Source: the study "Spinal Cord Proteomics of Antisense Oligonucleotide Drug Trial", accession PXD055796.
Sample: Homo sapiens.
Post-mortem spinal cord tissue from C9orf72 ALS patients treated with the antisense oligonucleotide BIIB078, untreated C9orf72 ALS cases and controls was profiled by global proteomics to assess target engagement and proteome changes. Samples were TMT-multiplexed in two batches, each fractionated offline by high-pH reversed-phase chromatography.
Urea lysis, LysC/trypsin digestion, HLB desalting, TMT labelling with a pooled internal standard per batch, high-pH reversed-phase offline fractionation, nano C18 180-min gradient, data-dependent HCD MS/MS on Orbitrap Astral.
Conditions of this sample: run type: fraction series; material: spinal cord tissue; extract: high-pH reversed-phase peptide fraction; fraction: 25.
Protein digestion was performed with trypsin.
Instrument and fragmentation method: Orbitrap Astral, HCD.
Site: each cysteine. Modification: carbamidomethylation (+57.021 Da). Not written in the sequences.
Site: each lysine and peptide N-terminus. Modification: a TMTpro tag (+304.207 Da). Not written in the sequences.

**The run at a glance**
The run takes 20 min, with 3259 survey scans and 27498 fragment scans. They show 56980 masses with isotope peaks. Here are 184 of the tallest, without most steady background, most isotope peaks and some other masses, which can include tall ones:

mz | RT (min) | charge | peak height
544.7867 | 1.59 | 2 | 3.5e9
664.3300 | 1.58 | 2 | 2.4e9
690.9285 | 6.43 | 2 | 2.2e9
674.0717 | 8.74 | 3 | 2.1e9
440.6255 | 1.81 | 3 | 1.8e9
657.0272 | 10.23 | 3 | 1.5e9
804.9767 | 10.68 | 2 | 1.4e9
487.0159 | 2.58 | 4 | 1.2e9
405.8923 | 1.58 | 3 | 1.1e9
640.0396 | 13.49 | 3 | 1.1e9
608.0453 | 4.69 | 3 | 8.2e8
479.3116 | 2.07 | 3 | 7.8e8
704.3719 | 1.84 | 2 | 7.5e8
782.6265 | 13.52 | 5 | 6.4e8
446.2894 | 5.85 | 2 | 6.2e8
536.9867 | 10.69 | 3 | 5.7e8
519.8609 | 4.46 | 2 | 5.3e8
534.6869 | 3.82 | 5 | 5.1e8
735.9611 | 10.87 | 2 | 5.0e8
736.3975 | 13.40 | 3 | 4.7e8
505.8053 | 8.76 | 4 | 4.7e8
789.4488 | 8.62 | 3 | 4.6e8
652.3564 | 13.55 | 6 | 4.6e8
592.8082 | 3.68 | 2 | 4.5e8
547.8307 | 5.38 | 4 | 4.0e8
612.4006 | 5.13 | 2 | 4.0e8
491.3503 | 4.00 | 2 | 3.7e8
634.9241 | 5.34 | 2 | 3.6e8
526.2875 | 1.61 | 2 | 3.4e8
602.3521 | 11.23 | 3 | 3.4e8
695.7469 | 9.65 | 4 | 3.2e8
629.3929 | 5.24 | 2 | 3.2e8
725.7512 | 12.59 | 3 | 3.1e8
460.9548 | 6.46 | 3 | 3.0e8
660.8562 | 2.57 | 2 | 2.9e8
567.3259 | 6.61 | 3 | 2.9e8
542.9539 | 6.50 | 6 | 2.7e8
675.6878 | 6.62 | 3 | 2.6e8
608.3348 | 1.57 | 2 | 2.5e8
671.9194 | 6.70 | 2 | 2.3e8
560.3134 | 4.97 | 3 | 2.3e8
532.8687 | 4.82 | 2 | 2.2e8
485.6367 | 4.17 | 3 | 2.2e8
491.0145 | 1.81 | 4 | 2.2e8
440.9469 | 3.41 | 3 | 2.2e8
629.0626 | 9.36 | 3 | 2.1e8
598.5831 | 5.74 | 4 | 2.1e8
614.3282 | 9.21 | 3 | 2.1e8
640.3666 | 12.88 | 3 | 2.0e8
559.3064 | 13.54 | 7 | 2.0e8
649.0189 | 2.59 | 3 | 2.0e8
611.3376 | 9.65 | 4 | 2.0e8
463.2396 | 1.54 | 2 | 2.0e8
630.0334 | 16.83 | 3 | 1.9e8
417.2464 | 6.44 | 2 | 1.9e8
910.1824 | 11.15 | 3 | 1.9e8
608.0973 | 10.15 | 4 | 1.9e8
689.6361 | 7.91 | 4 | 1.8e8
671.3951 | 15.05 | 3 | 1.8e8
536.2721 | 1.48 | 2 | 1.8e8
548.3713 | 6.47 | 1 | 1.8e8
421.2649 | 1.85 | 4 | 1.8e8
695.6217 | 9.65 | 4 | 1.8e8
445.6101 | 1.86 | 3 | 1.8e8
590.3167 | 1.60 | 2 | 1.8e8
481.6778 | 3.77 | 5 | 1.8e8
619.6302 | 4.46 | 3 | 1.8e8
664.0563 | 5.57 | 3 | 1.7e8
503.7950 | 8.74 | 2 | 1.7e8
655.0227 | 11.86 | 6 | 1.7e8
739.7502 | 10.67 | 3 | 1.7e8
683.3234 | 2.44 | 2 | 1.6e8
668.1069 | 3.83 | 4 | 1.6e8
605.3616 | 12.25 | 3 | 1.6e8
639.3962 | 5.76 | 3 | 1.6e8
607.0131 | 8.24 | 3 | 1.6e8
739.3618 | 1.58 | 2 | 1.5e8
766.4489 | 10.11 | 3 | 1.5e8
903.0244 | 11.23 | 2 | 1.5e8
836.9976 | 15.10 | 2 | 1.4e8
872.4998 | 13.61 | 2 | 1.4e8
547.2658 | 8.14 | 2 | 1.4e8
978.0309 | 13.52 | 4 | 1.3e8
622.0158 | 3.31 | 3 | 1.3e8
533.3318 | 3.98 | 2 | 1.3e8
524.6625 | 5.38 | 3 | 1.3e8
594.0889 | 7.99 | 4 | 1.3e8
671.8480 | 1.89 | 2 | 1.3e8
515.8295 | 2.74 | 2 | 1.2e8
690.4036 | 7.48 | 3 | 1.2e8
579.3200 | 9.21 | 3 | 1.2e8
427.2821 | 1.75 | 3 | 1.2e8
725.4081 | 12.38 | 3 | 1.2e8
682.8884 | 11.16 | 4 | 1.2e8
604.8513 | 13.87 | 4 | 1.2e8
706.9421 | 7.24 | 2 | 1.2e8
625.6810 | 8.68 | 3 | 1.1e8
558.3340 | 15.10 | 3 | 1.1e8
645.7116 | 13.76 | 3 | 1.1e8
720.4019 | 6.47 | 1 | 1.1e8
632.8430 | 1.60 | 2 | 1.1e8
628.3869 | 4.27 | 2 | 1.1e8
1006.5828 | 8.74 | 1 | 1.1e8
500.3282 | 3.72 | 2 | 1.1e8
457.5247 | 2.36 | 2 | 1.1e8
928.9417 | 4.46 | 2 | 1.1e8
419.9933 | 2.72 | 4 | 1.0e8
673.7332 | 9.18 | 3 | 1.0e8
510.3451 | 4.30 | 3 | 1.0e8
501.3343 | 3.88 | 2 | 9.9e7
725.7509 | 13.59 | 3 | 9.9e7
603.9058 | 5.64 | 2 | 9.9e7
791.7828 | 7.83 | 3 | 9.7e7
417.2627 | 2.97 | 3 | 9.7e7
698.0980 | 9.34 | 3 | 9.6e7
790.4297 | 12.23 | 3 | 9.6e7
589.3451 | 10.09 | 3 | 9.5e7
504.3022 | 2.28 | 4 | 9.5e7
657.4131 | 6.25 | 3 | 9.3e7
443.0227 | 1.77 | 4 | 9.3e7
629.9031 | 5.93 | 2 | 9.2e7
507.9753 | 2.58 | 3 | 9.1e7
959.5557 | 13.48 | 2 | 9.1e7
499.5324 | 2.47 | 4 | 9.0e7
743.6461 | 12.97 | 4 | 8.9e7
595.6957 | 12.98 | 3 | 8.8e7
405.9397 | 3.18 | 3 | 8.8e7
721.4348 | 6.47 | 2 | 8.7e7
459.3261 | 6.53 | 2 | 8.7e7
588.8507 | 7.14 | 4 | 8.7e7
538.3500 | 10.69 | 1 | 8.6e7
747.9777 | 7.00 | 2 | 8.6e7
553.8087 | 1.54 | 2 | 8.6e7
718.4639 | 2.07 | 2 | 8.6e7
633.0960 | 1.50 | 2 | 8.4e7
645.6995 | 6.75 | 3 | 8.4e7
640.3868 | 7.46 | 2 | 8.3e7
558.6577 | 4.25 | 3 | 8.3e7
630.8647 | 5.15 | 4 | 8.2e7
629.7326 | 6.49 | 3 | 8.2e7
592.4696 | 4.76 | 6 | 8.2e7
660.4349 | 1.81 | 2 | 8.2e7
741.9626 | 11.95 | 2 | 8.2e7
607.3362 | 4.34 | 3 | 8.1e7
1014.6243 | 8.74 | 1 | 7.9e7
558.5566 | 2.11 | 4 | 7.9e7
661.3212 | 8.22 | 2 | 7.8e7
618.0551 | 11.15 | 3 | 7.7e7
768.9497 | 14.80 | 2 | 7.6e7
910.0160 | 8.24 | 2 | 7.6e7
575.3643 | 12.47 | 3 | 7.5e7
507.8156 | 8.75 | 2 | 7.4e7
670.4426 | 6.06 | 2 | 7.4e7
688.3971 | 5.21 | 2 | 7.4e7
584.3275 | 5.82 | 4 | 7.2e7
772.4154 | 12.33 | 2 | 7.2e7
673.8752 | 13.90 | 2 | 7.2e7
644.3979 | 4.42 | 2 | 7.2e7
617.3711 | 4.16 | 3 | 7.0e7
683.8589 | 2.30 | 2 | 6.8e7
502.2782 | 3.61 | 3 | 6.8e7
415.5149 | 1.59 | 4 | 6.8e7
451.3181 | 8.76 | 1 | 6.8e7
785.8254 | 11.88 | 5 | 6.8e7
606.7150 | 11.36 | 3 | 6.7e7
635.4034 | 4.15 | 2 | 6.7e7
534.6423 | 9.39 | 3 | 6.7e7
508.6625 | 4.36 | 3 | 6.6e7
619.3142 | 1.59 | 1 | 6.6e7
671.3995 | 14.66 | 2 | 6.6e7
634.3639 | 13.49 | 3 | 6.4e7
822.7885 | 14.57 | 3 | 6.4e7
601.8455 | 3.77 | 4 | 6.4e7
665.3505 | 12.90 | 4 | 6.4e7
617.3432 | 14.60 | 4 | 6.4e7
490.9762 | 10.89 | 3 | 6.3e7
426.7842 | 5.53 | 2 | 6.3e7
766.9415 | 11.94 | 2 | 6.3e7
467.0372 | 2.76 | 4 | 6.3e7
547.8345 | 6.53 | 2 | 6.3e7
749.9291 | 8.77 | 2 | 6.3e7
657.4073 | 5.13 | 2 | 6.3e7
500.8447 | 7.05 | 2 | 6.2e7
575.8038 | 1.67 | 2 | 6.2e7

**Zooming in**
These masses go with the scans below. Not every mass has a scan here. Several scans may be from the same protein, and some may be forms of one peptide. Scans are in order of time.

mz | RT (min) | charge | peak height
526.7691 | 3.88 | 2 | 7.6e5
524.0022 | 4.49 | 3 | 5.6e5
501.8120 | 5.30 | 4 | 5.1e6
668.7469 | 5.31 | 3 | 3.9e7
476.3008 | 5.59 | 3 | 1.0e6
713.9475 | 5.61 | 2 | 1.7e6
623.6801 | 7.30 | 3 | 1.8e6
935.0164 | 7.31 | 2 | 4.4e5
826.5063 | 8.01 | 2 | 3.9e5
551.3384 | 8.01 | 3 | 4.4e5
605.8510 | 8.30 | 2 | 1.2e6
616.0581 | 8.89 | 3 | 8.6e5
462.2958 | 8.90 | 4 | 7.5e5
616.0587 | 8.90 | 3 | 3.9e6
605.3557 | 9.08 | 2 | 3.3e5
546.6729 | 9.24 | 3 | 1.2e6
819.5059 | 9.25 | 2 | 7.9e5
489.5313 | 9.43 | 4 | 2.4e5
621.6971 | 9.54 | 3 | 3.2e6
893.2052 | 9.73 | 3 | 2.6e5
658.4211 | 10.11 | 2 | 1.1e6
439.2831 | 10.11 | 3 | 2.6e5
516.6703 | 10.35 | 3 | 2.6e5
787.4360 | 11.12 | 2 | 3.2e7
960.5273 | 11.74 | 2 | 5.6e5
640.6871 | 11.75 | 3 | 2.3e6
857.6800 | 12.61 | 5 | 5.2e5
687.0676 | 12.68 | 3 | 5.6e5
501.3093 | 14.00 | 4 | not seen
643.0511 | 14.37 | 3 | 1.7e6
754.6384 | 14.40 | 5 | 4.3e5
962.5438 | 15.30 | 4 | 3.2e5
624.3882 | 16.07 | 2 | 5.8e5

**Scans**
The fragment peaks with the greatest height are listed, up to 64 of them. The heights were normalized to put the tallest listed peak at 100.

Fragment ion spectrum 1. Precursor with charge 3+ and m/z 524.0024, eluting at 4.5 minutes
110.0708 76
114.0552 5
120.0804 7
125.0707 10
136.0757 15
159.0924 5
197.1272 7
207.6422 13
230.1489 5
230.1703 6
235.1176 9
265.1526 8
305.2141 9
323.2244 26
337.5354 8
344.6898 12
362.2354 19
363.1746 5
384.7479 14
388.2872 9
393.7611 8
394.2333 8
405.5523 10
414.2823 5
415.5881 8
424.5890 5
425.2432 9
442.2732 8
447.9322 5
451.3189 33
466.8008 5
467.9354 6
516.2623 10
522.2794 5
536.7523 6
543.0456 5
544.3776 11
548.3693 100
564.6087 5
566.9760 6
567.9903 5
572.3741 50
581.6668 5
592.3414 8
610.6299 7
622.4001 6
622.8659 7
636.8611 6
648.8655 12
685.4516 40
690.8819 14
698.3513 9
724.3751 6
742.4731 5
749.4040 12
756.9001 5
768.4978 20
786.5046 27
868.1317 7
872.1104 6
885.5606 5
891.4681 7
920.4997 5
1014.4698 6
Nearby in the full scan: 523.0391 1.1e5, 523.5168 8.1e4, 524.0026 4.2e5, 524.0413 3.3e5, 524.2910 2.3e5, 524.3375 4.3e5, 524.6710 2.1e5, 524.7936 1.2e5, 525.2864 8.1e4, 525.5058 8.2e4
Assigned peaks:
y1 +K: 451.3189
y2 +P: 548.3693
b1 +G: 362.2354
b3 +PI: 572.3741
b4 +I: 685.4516
b5 +T: 786.5046
b6 +V: 885.5606
b5-H2O: 768.4978
a3: 544.3776
HP internal: 235.1176
imm H: 110.0708
tag ion: 305.2141
Proposed sequence: GPIITVHPK - very high, 99%
Protein: Epididymis-specific alpha-mannosidase (MAN2B2, Q9Y2E5)

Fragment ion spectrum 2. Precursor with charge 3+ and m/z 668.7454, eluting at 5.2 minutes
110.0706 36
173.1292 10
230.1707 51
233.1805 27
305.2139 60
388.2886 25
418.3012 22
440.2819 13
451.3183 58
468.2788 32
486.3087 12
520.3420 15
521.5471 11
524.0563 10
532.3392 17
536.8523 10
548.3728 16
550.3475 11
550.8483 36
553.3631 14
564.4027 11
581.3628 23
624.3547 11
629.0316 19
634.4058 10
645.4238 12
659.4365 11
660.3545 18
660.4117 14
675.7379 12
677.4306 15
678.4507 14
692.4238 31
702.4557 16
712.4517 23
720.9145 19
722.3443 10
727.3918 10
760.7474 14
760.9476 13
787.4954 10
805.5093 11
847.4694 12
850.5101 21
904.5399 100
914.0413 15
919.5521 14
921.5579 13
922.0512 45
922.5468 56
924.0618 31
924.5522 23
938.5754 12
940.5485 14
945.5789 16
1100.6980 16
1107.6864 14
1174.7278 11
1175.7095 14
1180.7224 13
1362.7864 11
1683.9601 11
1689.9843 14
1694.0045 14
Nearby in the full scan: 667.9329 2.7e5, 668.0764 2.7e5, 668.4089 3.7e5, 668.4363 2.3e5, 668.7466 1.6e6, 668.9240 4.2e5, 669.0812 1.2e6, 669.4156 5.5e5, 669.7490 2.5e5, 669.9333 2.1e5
Assigned peaks:
y1 +K: 451.3183
y2 +L: 564.4027
y3 +N: 678.4507
y5 +PE: 904.5399
y7++ +SK: 712.4517
b1 +Y: 468.2788
b2 +I: 581.3628
b4 +SK: 1100.6980
b4++: 550.8483
b7++ +PEN: 720.9145
y6-NH3++: 660.4117
b5-NH3: 1180.7224
a1: 440.2819
a2: 553.3631
tag ion: 305.2139
Proposed sequence: YISKPENLK - very high, 99%
Protein: Calcium-binding protein 39-like (CAB39L, Q9H9S4) (or a close relative)

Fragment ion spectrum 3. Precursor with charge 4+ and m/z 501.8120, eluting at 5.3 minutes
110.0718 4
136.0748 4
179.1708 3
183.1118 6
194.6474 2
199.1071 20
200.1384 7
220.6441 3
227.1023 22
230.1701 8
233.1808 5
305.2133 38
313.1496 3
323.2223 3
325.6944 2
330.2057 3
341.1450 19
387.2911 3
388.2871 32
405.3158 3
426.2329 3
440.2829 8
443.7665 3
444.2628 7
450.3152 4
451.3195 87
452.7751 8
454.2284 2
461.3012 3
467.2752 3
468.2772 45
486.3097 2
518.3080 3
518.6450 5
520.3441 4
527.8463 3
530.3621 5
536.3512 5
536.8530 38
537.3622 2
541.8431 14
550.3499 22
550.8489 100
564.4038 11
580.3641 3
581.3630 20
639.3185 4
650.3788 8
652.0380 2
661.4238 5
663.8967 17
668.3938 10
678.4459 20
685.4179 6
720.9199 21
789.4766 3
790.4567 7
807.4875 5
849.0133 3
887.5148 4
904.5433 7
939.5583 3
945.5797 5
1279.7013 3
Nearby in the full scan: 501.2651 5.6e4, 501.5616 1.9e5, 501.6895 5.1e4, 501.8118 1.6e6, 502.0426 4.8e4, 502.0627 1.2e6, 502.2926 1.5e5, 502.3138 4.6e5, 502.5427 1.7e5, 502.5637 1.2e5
The same neutral mass as scan 2, at another charge and at about the same time. Shared peaks include scan 2's b1, b2, b4++, b7++, y1, y2, y3 and y5.
Assigned peaks:
y1 +K: 451.3195
y2 +L: 564.4038
y3 +N: 678.4459
y4 +E: 807.4875
y5 +P: 904.5433
y5++: 452.7751
b1 +Y: 468.2772
b2 +I: 581.3630
b3 +S: 668.3938
b4++ +K: 550.8489
b6++ +PE: 663.8967
b7++ +N: 720.9199
y3-NH3: 661.4238
y4-H2O: 789.4766
y4-NH3: 790.4567
y5-NH3: 887.5148
y5-H2O++: 443.7665
y5-NH3++: 444.2628
b3-H2O: 650.3788
b4-H2O++: 541.8431
a1: 440.2829
PE-CO internal: 199.1071
PE internal: 227.1023
PEN internal: 341.1450
PENL internal: 454.2284
SK internal: 520.3441
KP internal: 530.3621
imm Y: 136.0748
tag ion: 305.2133
Proposed sequence: YISKPENLK - very high, 99%
Protein: Calcium-binding protein 39-like (CAB39L, Q9H9S4) (or a close relative)

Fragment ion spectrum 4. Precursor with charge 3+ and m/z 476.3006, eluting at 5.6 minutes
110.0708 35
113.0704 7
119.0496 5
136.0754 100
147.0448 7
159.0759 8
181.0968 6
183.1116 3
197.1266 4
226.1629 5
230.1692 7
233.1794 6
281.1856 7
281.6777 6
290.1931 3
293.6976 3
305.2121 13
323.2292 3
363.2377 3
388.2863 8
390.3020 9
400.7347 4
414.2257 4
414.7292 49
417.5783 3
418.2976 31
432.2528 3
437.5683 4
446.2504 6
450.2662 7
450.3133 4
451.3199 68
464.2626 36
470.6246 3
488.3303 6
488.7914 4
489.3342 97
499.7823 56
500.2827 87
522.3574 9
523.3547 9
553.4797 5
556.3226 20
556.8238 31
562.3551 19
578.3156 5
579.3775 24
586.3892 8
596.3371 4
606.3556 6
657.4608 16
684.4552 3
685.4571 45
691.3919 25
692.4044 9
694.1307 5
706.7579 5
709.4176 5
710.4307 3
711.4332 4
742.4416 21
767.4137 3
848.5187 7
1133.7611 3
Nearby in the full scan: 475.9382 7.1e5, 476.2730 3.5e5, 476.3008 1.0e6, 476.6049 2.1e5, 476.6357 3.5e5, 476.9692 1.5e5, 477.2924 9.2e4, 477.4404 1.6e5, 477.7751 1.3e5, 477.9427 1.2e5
Assigned peaks:
y1 +K: 451.3199
y1++: 226.1629
y2 +Q: 579.3775
y2++: 290.1931
y3 +Y: 742.4416
b1 +L: 418.2976
b2 +A: 489.3342
b3 +P: 586.3892
b4 +V: 685.4571
b5 +Y: 848.5187
y2-NH3: 562.3551
y2-NH3++: 281.6777
a1: 390.3020
a4: 657.4608
p-NH3+++: 470.6246
PV internal: 197.1266
imm Y: 136.0754
tag ion: 305.2121
Proposed sequence: LAPVYQK - very high, 99%
Protein: Transforming growth factor-beta-induced protein ig-h3 (TGFBI, Q15582)

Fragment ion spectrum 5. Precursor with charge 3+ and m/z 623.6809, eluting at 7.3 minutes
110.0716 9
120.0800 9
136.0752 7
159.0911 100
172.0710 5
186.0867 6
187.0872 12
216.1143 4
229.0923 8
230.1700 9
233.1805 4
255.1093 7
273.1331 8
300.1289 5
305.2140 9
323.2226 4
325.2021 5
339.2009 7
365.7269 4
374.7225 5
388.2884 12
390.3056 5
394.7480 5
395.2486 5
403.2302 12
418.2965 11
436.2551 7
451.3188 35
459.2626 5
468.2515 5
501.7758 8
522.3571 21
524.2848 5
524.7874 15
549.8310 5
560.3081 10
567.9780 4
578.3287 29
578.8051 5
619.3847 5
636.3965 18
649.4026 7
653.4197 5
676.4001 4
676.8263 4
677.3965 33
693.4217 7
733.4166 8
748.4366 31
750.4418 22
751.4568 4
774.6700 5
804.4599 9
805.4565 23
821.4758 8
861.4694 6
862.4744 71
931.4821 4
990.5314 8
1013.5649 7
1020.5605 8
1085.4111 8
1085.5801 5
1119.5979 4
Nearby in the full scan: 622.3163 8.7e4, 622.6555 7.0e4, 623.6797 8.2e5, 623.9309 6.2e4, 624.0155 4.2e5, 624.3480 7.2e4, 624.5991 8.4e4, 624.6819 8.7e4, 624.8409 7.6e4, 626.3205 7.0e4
Assigned peaks:
y1 +K: 451.3188
y2 +A: 522.3571
y3 +N: 636.3965
y4 +G: 693.4217
y5 +G: 750.4418
y6 +A: 821.4758
b1 +L: 418.2965
b2 +C: 578.3287
b3 +V: 677.3965
b4 +A: 748.4366
b5 +G: 805.4565
b6 +G: 862.4744
b8 +WA: 1119.5979
y4-NH3: 676.4001
y5-NH3: 733.4166
y6-NH3: 804.4599
y7-NH3: 990.5314
y8-NH3++: 524.2848
a1: 390.3056
a3: 649.4026
GN internal: 172.0710
NA internal: 186.0867
GGN internal: 229.0923
AGGN internal: 300.1289
imm W: 159.0911
tag ion: 305.2140
Proposed sequence: LCVAGGWAGGNAK - very high, 99%
Protein: Dihydropteridine reductase (QDPR, P09417)

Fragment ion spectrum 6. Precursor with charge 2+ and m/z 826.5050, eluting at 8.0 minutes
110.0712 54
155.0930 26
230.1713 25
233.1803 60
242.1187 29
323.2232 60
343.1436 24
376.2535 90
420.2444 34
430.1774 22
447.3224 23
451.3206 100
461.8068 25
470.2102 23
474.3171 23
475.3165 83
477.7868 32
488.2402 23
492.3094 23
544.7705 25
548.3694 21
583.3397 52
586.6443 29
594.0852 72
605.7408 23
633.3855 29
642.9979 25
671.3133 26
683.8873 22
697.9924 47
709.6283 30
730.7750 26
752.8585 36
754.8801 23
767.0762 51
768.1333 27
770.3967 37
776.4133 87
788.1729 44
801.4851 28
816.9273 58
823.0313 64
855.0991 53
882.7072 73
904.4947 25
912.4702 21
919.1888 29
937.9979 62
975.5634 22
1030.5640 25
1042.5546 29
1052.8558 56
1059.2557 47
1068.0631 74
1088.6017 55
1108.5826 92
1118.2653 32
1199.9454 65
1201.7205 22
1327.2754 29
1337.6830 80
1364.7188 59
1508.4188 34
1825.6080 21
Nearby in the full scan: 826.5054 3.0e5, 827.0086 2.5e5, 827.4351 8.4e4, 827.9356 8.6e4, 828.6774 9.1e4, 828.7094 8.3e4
Assigned peaks:
y1 +K: 451.3206
b1 +A: 376.2535
b2 +V: 475.3165
b6: 904.4947
b8 +AL: 1088.6017
a2: 447.3224
Proposed sequence: AVPMNSALIK - high, 90%
Protein: Piezo-type mechanosensitive ion channel component 1 (PIEZO1, Q92508)

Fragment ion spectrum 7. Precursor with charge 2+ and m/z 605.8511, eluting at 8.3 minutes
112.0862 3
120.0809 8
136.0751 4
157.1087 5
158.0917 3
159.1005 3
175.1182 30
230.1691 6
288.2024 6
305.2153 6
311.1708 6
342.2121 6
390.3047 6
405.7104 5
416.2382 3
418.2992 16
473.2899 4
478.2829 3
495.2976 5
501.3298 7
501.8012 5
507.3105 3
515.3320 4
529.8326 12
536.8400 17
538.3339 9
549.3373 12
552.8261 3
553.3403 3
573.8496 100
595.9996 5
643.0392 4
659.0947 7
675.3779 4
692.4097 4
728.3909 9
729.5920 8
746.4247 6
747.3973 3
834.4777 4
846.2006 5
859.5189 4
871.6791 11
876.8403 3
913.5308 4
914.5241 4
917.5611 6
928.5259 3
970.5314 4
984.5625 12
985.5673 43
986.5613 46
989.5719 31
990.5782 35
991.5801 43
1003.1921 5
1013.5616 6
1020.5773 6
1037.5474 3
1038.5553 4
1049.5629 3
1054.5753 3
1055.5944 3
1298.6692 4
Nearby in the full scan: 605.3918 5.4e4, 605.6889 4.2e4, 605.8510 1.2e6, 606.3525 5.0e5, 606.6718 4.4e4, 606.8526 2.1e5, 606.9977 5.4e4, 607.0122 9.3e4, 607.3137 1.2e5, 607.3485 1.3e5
Assigned peaks:
y1 +R: 175.1182
y2 +L: 288.2024
y4 +NL: 515.3320
b1 +L: 418.2992
b2 +M: 549.3373
y1-H2O: 157.1087
y1-NH3: 158.0917
a1: 390.3047
p-CH4SO++: 573.8496
imm R-NH3: 112.0862
tag ion: 305.2153
Proposed sequence: LMM[Oxidation]NLLR - high, 90%
Protein: Calcium-binding protein 39-like (CAB39L, Q9H9S4) (or a close relative)

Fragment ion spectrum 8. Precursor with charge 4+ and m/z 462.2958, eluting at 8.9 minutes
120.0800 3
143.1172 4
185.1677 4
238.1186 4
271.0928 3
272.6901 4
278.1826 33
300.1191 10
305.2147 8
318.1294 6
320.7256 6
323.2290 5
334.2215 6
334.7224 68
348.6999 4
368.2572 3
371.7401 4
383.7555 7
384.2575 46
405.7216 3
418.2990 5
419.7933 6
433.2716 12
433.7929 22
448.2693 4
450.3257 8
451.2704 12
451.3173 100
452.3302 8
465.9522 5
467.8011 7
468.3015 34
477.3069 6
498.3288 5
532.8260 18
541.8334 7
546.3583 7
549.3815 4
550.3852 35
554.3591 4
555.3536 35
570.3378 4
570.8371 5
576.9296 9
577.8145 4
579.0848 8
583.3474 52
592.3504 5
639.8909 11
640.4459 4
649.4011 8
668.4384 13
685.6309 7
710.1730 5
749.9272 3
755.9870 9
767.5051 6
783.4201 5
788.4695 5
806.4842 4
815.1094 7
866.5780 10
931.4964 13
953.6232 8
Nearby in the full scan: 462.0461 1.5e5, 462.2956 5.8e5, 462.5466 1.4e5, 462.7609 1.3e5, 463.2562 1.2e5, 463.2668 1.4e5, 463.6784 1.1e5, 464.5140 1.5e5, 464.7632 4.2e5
Assigned peaks:
y1 +K: 451.3173
y2 +V: 550.3852
b1 +L: 418.2990
b2 +H: 555.3536
b2++: 278.1826
b3 +I: 668.4384
b3++: 334.7224
b4 +V: 767.5051
b4++: 384.2575
b5 +V: 866.5780
b5++: 433.7929
b6++ +S: 477.3069
b7++ +E: 541.8334
b8++ +T: 592.3504
b6-H2O++: 468.3015
b7-H2O++: 532.8260
b8-H2O++: 583.3474
b9-H2O++: 639.8909
a3: 640.4459
SET-H2O internal: 300.1191
SET internal: 318.1294
tag ion: 305.2147
Proposed sequence: LHIVVSETLVK - very high, 99%
Protein: Collagen alpha-1(XIV) chain (COL14A1, Q05707)

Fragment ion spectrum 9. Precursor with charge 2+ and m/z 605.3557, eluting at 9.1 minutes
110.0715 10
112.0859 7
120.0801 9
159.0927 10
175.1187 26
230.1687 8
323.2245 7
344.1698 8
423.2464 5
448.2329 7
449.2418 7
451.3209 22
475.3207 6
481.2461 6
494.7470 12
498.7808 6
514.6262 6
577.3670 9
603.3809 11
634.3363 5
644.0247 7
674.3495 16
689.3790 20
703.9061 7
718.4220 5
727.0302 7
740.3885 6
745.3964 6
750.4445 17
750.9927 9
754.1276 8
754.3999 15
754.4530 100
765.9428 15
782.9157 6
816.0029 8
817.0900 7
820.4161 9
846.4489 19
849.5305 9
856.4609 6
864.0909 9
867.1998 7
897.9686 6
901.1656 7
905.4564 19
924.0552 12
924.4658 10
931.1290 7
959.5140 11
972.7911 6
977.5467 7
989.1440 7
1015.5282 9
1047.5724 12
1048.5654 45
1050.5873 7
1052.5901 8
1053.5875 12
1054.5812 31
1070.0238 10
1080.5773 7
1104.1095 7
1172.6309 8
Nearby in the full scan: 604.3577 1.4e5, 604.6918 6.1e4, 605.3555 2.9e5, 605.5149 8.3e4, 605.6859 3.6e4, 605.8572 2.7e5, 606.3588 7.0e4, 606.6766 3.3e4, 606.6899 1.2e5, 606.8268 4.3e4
Assigned peaks:
y1 +R: 175.1187
b2 +GL: 475.3207
b3 +Q: 603.3809
b4 +F: 750.4445
b5 +V: 849.5305
y2-NH3: 344.1698
imm R-NH3: 112.0859
imm F: 120.0801
imm W: 159.0927
Proposed sequence: GLQFVWR - high, 90%
Protein: Epididymis-specific alpha-mannosidase (MAN2B2, Q9Y2E5)

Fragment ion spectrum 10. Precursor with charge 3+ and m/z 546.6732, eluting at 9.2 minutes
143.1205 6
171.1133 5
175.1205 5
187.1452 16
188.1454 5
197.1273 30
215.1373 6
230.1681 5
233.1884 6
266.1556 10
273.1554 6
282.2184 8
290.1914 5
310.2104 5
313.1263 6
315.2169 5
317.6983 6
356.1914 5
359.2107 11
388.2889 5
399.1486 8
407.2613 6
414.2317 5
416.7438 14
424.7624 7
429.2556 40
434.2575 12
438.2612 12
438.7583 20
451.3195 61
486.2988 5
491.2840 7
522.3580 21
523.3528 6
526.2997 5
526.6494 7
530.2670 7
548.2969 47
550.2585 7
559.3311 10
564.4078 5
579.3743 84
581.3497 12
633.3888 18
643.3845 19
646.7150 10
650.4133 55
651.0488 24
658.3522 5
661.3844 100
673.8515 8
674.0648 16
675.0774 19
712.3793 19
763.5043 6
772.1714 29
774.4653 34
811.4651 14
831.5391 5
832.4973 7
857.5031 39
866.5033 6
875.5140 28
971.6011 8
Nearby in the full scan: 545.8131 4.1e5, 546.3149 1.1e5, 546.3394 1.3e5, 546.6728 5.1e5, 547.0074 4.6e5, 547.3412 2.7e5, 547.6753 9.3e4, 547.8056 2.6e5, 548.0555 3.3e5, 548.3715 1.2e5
Assigned peaks:
y1 +K: 451.3195
y2 +A: 522.3580
y3 +G: 579.3743
y3++: 290.1914
y4 +A: 650.4133
y5 +L: 763.5043
b1 +E: 434.2575
b2 +G: 491.2840
b3 +G: 548.2969
b4 +L: 661.3844
b5 +L: 774.4653
b6 +T: 875.5140
y4-NH3: 633.3888
b4-H2O: 643.3845
b6-H2O: 857.5031
GL internal: 171.1133
LT-CO internal: 187.1452
LT-H2O internal: 197.1273
LT internal: 215.1373
Proposed sequence: EGGLLTLAGAK - very high, 99%
Protein: Dihydropteridine reductase (QDPR, P09417)

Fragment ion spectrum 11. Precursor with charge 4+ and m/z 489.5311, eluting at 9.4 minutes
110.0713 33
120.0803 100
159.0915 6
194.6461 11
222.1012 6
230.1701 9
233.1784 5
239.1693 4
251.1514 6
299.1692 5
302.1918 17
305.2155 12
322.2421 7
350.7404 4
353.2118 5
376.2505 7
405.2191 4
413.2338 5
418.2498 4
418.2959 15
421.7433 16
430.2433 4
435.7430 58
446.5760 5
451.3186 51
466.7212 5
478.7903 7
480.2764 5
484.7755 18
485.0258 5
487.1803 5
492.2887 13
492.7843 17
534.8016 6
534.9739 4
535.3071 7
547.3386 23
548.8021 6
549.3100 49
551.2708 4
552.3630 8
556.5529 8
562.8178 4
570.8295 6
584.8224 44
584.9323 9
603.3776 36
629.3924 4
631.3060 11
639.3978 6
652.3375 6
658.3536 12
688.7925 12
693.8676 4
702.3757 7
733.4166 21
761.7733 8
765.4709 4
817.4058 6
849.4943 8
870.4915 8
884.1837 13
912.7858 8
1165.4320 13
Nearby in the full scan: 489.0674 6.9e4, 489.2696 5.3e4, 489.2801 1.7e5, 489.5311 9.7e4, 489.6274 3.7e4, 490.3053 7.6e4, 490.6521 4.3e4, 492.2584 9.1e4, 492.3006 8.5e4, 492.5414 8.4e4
Assigned peaks:
y1 +K: 451.3186
y2 +T: 552.3630
y3 +S: 639.3978
b1 +I: 418.2959
b2 +E: 547.3386
b3 +W: 733.4166
b4 +H: 870.4915
b4++: 435.7430
b5++ +L: 492.2887
b6++ +N: 549.3100
b7++ +A: 584.8224
b8++ +F: 658.3536
p-H2O++++: 484.7755
p-NH3++++: 485.0258
HL internal: 251.1514
LNA internal: 299.1692
WHLN internal: 551.2708
imm H: 110.0713
imm F: 120.0803
imm W: 159.0915
tag ion: 305.2155
Proposed sequence: IEWHLNAFSTK as its M+1 isotope - very high, 99%
Protein: Collagen alpha-1(XIV) chain (COL14A1, Q05707)

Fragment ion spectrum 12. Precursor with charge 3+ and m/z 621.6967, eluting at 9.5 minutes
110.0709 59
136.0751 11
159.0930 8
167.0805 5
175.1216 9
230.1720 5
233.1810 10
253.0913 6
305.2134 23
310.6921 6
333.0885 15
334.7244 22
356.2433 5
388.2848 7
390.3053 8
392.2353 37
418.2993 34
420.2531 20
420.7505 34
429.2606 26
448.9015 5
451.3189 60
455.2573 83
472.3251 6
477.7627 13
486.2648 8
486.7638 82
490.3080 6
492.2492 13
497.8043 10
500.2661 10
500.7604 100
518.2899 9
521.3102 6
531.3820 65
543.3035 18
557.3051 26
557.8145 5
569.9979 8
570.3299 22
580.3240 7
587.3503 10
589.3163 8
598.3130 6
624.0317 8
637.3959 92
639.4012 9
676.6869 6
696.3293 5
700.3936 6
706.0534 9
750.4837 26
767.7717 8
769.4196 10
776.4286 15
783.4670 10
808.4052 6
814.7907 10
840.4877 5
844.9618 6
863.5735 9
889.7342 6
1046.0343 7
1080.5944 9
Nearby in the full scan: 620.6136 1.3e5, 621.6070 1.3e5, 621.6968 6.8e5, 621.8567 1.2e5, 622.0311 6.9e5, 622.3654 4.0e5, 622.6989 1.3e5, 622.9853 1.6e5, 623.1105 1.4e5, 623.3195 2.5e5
Assigned peaks:
y1 +K: 451.3189
y2 +W: 637.3959
y3 +L: 750.4837
y4 +L: 863.5735
b1 +L: 418.2993
b2 +I: 531.3820
b3++ +H: 334.7244
b4 +D: 783.4670
b4++: 392.2353
b5 +G: 840.4877
b5++: 420.7505
b6++ +C: 500.7604
b7++ +L: 557.3051
y2-NH3++: 310.6921
y7-H2O++: 589.3163
a1: 390.3053
HD internal: 253.0913
DGC internal: 333.0885
imm H: 110.0709
imm W: 159.0930
tag ion: 305.2134
Proposed sequence: LIHDGCLLWK - very high, 99%
Protein: Rho guanine nucleotide exchange factor 2 (ARHGEF2, Q92974)

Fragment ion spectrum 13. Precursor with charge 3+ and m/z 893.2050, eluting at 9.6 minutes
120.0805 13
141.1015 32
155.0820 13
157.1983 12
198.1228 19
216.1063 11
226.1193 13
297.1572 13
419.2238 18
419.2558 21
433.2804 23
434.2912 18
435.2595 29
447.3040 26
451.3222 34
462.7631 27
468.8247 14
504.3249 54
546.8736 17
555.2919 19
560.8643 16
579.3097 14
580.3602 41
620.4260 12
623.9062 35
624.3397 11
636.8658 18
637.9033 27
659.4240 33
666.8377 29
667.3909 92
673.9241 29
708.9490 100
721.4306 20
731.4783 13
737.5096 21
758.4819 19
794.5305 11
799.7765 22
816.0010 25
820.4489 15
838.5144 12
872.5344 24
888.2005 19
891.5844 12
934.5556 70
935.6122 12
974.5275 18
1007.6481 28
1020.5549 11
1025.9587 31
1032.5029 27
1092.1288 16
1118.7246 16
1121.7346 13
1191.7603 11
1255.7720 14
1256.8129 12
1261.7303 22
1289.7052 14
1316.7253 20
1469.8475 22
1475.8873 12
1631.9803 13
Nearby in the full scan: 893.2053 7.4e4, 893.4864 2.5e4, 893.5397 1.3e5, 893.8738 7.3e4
Assigned peaks:
y1 +K: 451.3222
y2 +E: 580.3602
y3 +S: 667.3909
y5++ +AV: 419.2558
y6 +P: 934.5556
y9 +VDL: 1261.7303
b1 +K: 737.5096
b2 +G: 794.5305
b3++ +V: 447.3040
b4 +N: 1007.6481
b4++: 504.3249
b5++ +L: 560.8643
b7++ +PG: 637.9033
b9++ +AA: 708.9490
b10++ +V: 758.4819
b11++ +D: 816.0010
b12++ +L: 872.5344
y1-NH3: 434.2912
b7-H2O: 1256.8129
PG internal: 155.0820
PGA internal: 226.1193
PGAA internal: 297.1572
Proposed sequence: KGVNLPGAAVDLPAVSEK - very high, 99%
Protein: Pyruvate kinase PKM (PKM, P14618)

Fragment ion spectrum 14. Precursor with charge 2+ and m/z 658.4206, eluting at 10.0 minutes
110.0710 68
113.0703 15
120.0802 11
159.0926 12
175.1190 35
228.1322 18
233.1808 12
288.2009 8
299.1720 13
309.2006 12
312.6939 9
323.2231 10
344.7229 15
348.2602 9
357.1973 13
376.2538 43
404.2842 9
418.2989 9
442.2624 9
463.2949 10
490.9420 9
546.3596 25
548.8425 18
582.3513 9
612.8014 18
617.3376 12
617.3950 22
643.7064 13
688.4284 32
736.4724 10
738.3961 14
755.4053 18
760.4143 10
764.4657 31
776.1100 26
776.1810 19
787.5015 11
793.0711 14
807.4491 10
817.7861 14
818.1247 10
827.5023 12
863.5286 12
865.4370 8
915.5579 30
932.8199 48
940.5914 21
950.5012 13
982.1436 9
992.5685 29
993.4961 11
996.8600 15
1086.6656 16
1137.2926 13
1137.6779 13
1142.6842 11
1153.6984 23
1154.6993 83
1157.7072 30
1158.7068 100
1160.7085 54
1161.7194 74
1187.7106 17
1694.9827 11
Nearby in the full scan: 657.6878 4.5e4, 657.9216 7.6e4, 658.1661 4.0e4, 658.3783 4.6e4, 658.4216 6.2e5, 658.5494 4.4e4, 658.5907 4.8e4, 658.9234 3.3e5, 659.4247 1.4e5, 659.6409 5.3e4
Assigned peaks:
y1 +R: 175.1190
y2 +L: 288.2009
y8: 827.5023
y9 +L: 940.5914
b1 +A: 376.2538
b3 +LG: 546.3596
b4 +A: 617.3950
b5 +A: 688.4284
b6 +V: 787.5015
b7 +Q: 915.5579
a1: 348.2602
Proposed sequence: ALGAAVQLLR - very high, 99%
Protein: Rho guanine nucleotide exchange factor 40 (ARHGEF40, Q8TER5)

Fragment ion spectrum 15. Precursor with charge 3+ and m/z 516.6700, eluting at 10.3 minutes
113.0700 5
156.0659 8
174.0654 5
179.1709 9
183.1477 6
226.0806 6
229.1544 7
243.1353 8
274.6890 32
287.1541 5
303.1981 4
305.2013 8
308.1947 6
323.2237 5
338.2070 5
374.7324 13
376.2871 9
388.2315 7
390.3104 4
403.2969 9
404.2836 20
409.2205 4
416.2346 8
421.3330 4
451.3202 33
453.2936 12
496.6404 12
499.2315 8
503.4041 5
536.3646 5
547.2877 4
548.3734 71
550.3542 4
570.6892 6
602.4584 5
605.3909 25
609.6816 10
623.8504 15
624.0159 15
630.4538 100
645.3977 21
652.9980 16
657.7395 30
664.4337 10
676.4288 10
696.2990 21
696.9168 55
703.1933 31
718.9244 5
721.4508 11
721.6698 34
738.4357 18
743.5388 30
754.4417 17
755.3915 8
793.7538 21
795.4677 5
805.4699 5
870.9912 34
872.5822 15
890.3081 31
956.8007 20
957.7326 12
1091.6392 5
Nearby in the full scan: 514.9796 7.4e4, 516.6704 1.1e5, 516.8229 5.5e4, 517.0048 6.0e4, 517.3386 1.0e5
Assigned peaks:
y1 +K: 451.3202
y2 +P: 548.3734
y2++: 274.6890
y3 +G: 605.3909
y3++: 303.1981
y4 +A: 676.4288
y5 +E: 805.4699
b1 +V: 404.2836
b3 +LL: 630.4538
b4 +L: 743.5388
b5 +E: 872.5822
a1: 376.2871
a3: 602.4584
Proposed sequence: VLLLEAGPK - very high, 99%
Protein: Choline dehydrogenase, mitochondrial (CHDH, Q8NE62)

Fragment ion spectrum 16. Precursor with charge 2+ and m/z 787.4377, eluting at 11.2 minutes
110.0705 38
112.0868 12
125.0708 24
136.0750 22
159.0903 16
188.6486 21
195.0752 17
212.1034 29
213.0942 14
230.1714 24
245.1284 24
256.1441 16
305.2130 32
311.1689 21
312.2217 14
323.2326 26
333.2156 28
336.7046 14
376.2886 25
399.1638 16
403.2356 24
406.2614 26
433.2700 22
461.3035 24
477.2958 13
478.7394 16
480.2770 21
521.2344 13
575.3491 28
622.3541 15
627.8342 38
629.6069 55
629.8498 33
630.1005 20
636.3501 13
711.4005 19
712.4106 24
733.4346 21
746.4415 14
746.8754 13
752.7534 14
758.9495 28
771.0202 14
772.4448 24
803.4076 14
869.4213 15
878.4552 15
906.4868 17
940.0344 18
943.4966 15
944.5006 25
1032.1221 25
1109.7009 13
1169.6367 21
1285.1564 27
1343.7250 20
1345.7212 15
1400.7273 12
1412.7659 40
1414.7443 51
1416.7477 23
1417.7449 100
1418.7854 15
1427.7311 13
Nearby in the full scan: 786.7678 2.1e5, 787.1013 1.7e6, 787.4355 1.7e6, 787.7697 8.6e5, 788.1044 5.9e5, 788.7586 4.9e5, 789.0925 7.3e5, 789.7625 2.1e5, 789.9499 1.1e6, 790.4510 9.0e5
Assigned peaks:
b1 +T: 406.2614
b2 +A: 477.2958
b4 +YA: 711.4005
b6 +MT: 943.4966
b3-H2O: 622.3541
imm R-NH3: 112.0868
imm Y: 136.0750
tag ion: 305.2130
Proposed sequence: TAYAMTIPFVR - very low, 30%
Protein: Trifunctional enzyme subunit alpha, mitochondrial (HADHA, P40939), if the peptide is right

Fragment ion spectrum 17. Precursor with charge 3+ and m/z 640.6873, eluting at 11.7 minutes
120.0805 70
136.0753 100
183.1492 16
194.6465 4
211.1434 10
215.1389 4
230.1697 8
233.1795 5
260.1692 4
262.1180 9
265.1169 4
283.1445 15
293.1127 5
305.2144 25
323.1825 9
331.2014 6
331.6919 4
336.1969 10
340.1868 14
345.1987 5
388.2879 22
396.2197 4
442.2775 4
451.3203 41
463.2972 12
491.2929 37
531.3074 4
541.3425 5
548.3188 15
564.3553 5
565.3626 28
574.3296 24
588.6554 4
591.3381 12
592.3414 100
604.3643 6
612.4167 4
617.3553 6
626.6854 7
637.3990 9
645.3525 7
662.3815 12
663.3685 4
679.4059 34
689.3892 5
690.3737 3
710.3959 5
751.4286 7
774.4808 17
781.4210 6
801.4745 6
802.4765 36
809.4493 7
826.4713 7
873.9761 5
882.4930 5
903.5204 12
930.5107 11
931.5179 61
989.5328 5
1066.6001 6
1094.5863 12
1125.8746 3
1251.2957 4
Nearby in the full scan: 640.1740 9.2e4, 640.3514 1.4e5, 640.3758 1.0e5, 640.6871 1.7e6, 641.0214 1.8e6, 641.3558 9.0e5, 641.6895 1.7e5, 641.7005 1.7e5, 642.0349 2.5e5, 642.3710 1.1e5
Assigned peaks:
y1 +K: 451.3203
y2 +N: 565.3626
y3 +N: 679.4059
y4 +F: 826.4713
y5 +Y: 989.5328
b1 +W: 491.2929
b2 +T: 592.3414
b3 +P: 689.3892
b4 +I: 802.4765
b5 +E: 931.5179
b6 +Y: 1094.5863
y3-NH3: 662.3815
y3-NH3++: 331.6919
y4-NH3: 809.4493
b2-H2O: 574.3296
a1: 463.2972
a4: 774.4808
a5: 903.5204
PI-CO internal: 183.1492
PI internal: 211.1434
FN internal: 262.1180
EY-CO internal: 265.1169
EY internal: 293.1127
PIE internal: 340.1868
imm F: 120.0805
imm Y: 136.0753
tag ion: 305.2144
Proposed sequence: WTPIEYFNNK - very high, 99%
Protein: Unconventional myosin-Ie (MYO1E, Q12965)

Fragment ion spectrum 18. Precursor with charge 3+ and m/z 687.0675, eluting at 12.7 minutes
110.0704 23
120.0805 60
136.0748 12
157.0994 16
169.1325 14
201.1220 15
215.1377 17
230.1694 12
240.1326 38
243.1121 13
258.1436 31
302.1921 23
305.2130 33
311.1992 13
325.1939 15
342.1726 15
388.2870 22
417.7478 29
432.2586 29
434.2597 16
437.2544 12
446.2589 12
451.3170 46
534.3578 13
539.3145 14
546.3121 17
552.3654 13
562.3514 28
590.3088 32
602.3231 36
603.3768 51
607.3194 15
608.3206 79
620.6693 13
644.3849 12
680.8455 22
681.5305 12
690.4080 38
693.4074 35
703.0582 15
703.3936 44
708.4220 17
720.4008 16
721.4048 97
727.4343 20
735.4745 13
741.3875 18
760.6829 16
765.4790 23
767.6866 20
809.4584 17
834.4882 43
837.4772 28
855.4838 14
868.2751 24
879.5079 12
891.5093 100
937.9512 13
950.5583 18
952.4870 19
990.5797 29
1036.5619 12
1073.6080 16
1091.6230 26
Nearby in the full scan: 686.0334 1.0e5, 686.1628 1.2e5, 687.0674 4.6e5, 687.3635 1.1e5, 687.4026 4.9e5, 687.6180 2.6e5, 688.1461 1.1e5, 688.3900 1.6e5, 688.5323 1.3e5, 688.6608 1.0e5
Assigned peaks: none
Proposed sequence: no confident match

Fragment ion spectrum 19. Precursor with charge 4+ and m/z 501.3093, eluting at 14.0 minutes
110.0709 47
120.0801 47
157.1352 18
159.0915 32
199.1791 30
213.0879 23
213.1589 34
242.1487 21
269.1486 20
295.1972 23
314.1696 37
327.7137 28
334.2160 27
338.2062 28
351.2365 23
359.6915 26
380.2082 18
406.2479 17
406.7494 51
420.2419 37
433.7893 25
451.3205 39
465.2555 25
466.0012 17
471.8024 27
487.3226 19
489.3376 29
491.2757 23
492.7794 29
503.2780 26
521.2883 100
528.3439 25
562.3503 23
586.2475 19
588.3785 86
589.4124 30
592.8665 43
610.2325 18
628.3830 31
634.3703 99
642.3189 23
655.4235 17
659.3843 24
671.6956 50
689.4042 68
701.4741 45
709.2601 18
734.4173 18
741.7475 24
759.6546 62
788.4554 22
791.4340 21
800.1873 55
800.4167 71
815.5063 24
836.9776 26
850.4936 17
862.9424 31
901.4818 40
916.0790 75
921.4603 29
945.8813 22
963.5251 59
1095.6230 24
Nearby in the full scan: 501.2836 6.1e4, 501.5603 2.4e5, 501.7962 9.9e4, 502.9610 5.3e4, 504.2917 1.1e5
Assigned peaks:
y1 +K: 451.3205
y2 +H: 588.3785
y3 +I: 701.4741
y3++: 351.2365
y5++ +LQ: 471.8024
y6++ +L: 528.3439
y7++ +E: 592.8665
y8++ +A: 628.3830
b1 +D: 420.2419
b2 +T: 521.2883
b3 +I: 634.3703
y4-NH3++: 406.7494
b2-H2O: 503.2780
LAE internal: 314.1696
imm H: 110.0709
Proposed sequence: DTILAELLQIHK - very high, 99%
Protein: Transcriptional regulator ATRX (ATRX, P46100)

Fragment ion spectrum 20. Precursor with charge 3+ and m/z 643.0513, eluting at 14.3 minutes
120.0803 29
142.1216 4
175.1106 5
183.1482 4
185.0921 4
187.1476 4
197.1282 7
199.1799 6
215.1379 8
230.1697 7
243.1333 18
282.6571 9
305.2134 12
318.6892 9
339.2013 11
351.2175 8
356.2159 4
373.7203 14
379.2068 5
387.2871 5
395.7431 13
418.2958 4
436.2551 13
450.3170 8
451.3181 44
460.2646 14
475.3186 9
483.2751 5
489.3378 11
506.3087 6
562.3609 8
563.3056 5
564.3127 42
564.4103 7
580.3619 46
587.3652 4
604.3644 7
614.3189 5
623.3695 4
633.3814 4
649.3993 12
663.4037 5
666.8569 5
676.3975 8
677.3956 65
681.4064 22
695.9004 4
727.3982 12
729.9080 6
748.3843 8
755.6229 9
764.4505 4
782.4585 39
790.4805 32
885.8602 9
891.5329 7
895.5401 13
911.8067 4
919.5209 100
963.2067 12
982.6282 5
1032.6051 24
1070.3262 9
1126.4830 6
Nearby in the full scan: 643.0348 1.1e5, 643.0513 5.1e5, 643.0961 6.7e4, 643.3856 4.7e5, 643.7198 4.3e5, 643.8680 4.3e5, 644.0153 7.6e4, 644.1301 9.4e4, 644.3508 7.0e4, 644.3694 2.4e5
Assigned peaks:
y1 +K: 451.3181
y2 +E: 580.3619
y3 +T: 681.4064
y4 +T: 782.4585
y5 +I: 895.5401
b1 +M: 436.2551
b2 +Q: 564.3127
b3 +L: 677.3956
b4 +L: 790.4805
b5 +E: 919.5209
b6 +I: 1032.6051
y3-H2O: 663.4037
y4-H2O: 764.4505
a3: 649.3993
a5: 891.5329
IT-H2O internal: 197.1282
IT internal: 215.1379
LE internal: 243.1333
LLE internal: 356.2159
tag ion: 305.2134
Proposed sequence: MQLLEIITTEK - very high, 99%
Protein: Trifunctional enzyme subunit alpha, mitochondrial (HADHA, P40939)

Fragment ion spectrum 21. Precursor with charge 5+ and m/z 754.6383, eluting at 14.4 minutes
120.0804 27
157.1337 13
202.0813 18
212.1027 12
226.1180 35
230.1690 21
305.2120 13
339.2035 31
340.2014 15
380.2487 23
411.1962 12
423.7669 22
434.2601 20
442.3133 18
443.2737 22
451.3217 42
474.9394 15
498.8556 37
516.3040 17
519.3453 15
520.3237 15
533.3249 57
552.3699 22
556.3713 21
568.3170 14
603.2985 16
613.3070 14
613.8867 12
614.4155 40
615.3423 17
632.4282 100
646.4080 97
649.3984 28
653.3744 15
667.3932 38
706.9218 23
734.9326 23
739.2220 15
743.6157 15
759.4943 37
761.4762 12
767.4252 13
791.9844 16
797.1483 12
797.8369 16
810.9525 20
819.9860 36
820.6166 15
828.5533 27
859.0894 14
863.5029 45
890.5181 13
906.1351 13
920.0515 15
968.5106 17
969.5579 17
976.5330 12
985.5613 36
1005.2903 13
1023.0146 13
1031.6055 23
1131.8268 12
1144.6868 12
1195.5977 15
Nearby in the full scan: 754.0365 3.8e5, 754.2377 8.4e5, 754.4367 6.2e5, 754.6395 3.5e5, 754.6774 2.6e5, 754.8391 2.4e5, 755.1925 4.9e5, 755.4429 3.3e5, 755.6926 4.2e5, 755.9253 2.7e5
Assigned peaks:
y1 +K: 451.3217
y2++ +K: 442.3133
y3++ +L: 498.8556
y4++ +D: 556.3713
y5++ +D: 613.8867
y6++ +A: 649.3984
y8++ +GN: 734.9326
y10++ +GI: 819.9860
y11++ +S: 863.5029
y12++ +L: 920.0515
y13++ +M: 985.5613
b1 +E: 434.2601
b2 +V: 533.3249
b3 +I: 646.4080
b4 +L: 759.4943
b8: 1031.6055
b9 +I: 1144.6868
SGG internal: 202.0813
PQL internal: 339.2035
tag ion: 305.2120
Proposed sequence: EVILSGGAINSPQLLMLSGIGNADDLKK as its M+3 isotope - very high, 98%
Protein: Choline dehydrogenase, mitochondrial (CHDH, Q8NE62)

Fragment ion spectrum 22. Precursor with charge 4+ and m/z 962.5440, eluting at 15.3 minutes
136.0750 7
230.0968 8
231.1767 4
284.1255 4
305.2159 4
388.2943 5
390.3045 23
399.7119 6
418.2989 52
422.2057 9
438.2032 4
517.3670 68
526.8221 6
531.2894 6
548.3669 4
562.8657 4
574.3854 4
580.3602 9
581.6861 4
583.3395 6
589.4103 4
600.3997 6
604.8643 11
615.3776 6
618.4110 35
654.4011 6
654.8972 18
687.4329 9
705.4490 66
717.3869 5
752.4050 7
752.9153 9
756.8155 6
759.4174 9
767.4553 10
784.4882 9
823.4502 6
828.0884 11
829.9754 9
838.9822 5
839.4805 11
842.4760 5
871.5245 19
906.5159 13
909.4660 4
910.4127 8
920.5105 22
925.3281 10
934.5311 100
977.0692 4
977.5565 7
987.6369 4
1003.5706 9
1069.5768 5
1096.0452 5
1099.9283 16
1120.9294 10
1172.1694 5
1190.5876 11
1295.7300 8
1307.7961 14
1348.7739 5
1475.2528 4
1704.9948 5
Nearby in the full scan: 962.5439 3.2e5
Assigned peaks:
y2 +EK: 580.3602
y4 +GD: 752.4050
y5 +A: 823.4502
y11++: 717.3869
y12++ +A: 752.9153
b5++: 604.8643
b6 +V: 1307.7961
b6++: 654.4011
b11++: 838.9822
b12++ +Y: 920.5105
b13++ +L: 977.0692
b11-H2O++: 829.9754
imm Y: 136.0750
tag ion: 305.2159
b6++ 13C: 654.8972
b11++ 13C: 839.4805
Proposed sequence: VKWDAVPGASGYLILYAPLTEGLAGDEK as its M+1 isotope - high, 90%
Protein: Collagen alpha-1(XIV) chain (COL14A1, Q05707)

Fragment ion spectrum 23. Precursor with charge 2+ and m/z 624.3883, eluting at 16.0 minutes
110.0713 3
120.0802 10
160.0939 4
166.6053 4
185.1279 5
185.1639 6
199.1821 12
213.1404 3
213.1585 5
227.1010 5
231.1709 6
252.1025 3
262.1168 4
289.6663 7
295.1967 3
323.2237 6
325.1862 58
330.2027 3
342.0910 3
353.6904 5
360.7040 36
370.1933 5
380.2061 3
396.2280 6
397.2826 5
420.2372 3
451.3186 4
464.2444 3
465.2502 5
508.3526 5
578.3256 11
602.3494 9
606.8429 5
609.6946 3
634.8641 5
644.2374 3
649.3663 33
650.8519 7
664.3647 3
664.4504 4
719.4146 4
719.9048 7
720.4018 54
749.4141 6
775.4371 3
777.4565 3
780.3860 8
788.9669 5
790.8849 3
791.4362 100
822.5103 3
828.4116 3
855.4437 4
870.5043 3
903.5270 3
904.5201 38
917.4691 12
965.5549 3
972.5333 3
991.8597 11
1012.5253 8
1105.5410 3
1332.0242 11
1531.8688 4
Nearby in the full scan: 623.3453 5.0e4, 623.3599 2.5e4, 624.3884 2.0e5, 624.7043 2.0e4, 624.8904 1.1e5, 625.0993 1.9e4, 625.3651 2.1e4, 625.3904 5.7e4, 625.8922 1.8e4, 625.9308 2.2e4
Assigned peaks:
y2 +VL: 231.1709
b1 +C: 465.2502
b2 +L: 578.3256
b3 +A: 649.3663
b4 +A: 720.4018
b5 +A: 791.4362
b6 +L: 904.5201
y2-H2O: 213.1585
LA internal: 185.1279
ALIV internal: 397.2826
Proposed sequence: CLAAALIVL - very high, 99%
Protein: a variant or close relative of Pyruvate kinase PKM (PKM, P14618)

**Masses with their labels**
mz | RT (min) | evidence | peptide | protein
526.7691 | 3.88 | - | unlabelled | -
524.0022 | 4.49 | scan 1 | GPIITVHPK | MAN2B2
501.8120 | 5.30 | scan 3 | YISKPENLK | CAB39L (or a close relative)
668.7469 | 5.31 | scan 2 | YISKPENLK | CAB39L (or a close relative)
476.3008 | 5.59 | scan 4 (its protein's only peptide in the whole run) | LAPVYQK | TGFBI (rests on one peptide)
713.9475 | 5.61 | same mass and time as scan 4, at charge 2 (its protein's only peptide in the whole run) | LAPVYQK | TGFBI (rests on one peptide)
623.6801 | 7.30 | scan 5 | LCVAGGWAGGNAK | QDPR
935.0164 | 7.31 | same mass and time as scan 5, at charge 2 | LCVAGGWAGGNAK | QDPR
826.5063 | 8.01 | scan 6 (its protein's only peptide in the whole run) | AVPMNSALIK | PIEZO1 (rests on one peptide)
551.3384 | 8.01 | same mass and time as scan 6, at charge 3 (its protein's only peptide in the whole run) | AVPMNSALIK | PIEZO1 (rests on one peptide)
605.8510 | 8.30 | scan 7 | LMM[Oxidation]NLLR | CAB39L (or a close relative)
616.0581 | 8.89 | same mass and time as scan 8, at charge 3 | LHIVVSETLVK | COL14A1
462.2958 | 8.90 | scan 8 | LHIVVSETLVK | COL14A1
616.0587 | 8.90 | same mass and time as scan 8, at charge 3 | LHIVVSETLVK | COL14A1
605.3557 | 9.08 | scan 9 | GLQFVWR | MAN2B2
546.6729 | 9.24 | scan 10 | EGGLLTLAGAK | QDPR
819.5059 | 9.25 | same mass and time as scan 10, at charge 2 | EGGLLTLAGAK | QDPR
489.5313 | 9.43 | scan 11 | IEWHLNAFSTK as its M+1 isotope | COL14A1
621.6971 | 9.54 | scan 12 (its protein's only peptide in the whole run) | LIHDGCLLWK | ARHGEF2 (rests on one peptide)
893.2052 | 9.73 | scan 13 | KGVNLPGAAVDLPAVSEK | PKM
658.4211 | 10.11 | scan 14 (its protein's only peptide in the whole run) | ALGAAVQLLR | ARHGEF40 (rests on one peptide)
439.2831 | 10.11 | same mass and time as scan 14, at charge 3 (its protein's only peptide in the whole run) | ALGAAVQLLR | ARHGEF40 (rests on one peptide)
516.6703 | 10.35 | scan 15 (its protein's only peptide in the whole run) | VLLLEAGPK | CHDH (rests on one peptide)
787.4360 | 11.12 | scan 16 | TAYAMTIPFVR (only a guess) | HADHA, if the peptide is right
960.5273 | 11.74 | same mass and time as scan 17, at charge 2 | WTPIEYFNNK | MYO1E
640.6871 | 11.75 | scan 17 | WTPIEYFNNK | MYO1E
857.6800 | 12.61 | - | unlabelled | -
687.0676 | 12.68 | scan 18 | unlabelled | -
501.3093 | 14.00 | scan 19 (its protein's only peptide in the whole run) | DTILAELLQIHK | ATRX (rests on one peptide)
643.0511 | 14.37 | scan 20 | MQLLEIITTEK | HADHA
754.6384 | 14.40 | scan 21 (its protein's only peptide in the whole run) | EVILSGGAINSPQLLMLSGIGNADDLKK as its M+3 isotope | CHDH (rests on one peptide)
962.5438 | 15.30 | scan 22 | VKWDAVPGASGYLILYAPLTEGLAGDEK as its M+1 isotope | COL14A1
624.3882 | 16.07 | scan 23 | CLAAALIVL | a variant or close relative of PKM

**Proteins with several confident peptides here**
- Scans 1 and 9: 2 peptides of Epididymis-specific alpha-mannosidase (MAN2B2, Q9Y2E5). These scans cover residues 189-195 and 989-997 of its 1009 residues.
- Scans 2, 3 and 7: 2 peptides of Calcium-binding protein 39-like (CAB39L, Q9H9S4). These scans cover residues 248-263 of its 337 residues. Each could also come from a close relative.
- Scans 5 and 10: 2 peptides of Dihydropteridine reductase (QDPR, P09417). These scans cover residues 84-96 and 128-138 of its 244 residues.
- Scans 8, 11 and 22: 3 peptides of Collagen alpha-1(XIV) chain (COL14A1, Q05707). These scans cover residues 208-218, 461-488 and 1360-1370 of its 1796 residues.
- Scans 13 and 23: 2 peptides of Pyruvate kinase PKM (PKM, P14618) or of its close relatives.
- Scans 15 and 21: 2 peptides of Choline dehydrogenase, mitochondrial (CHDH, Q8NE62). These scans cover residues 67-75 and 291-318 of its 594 residues.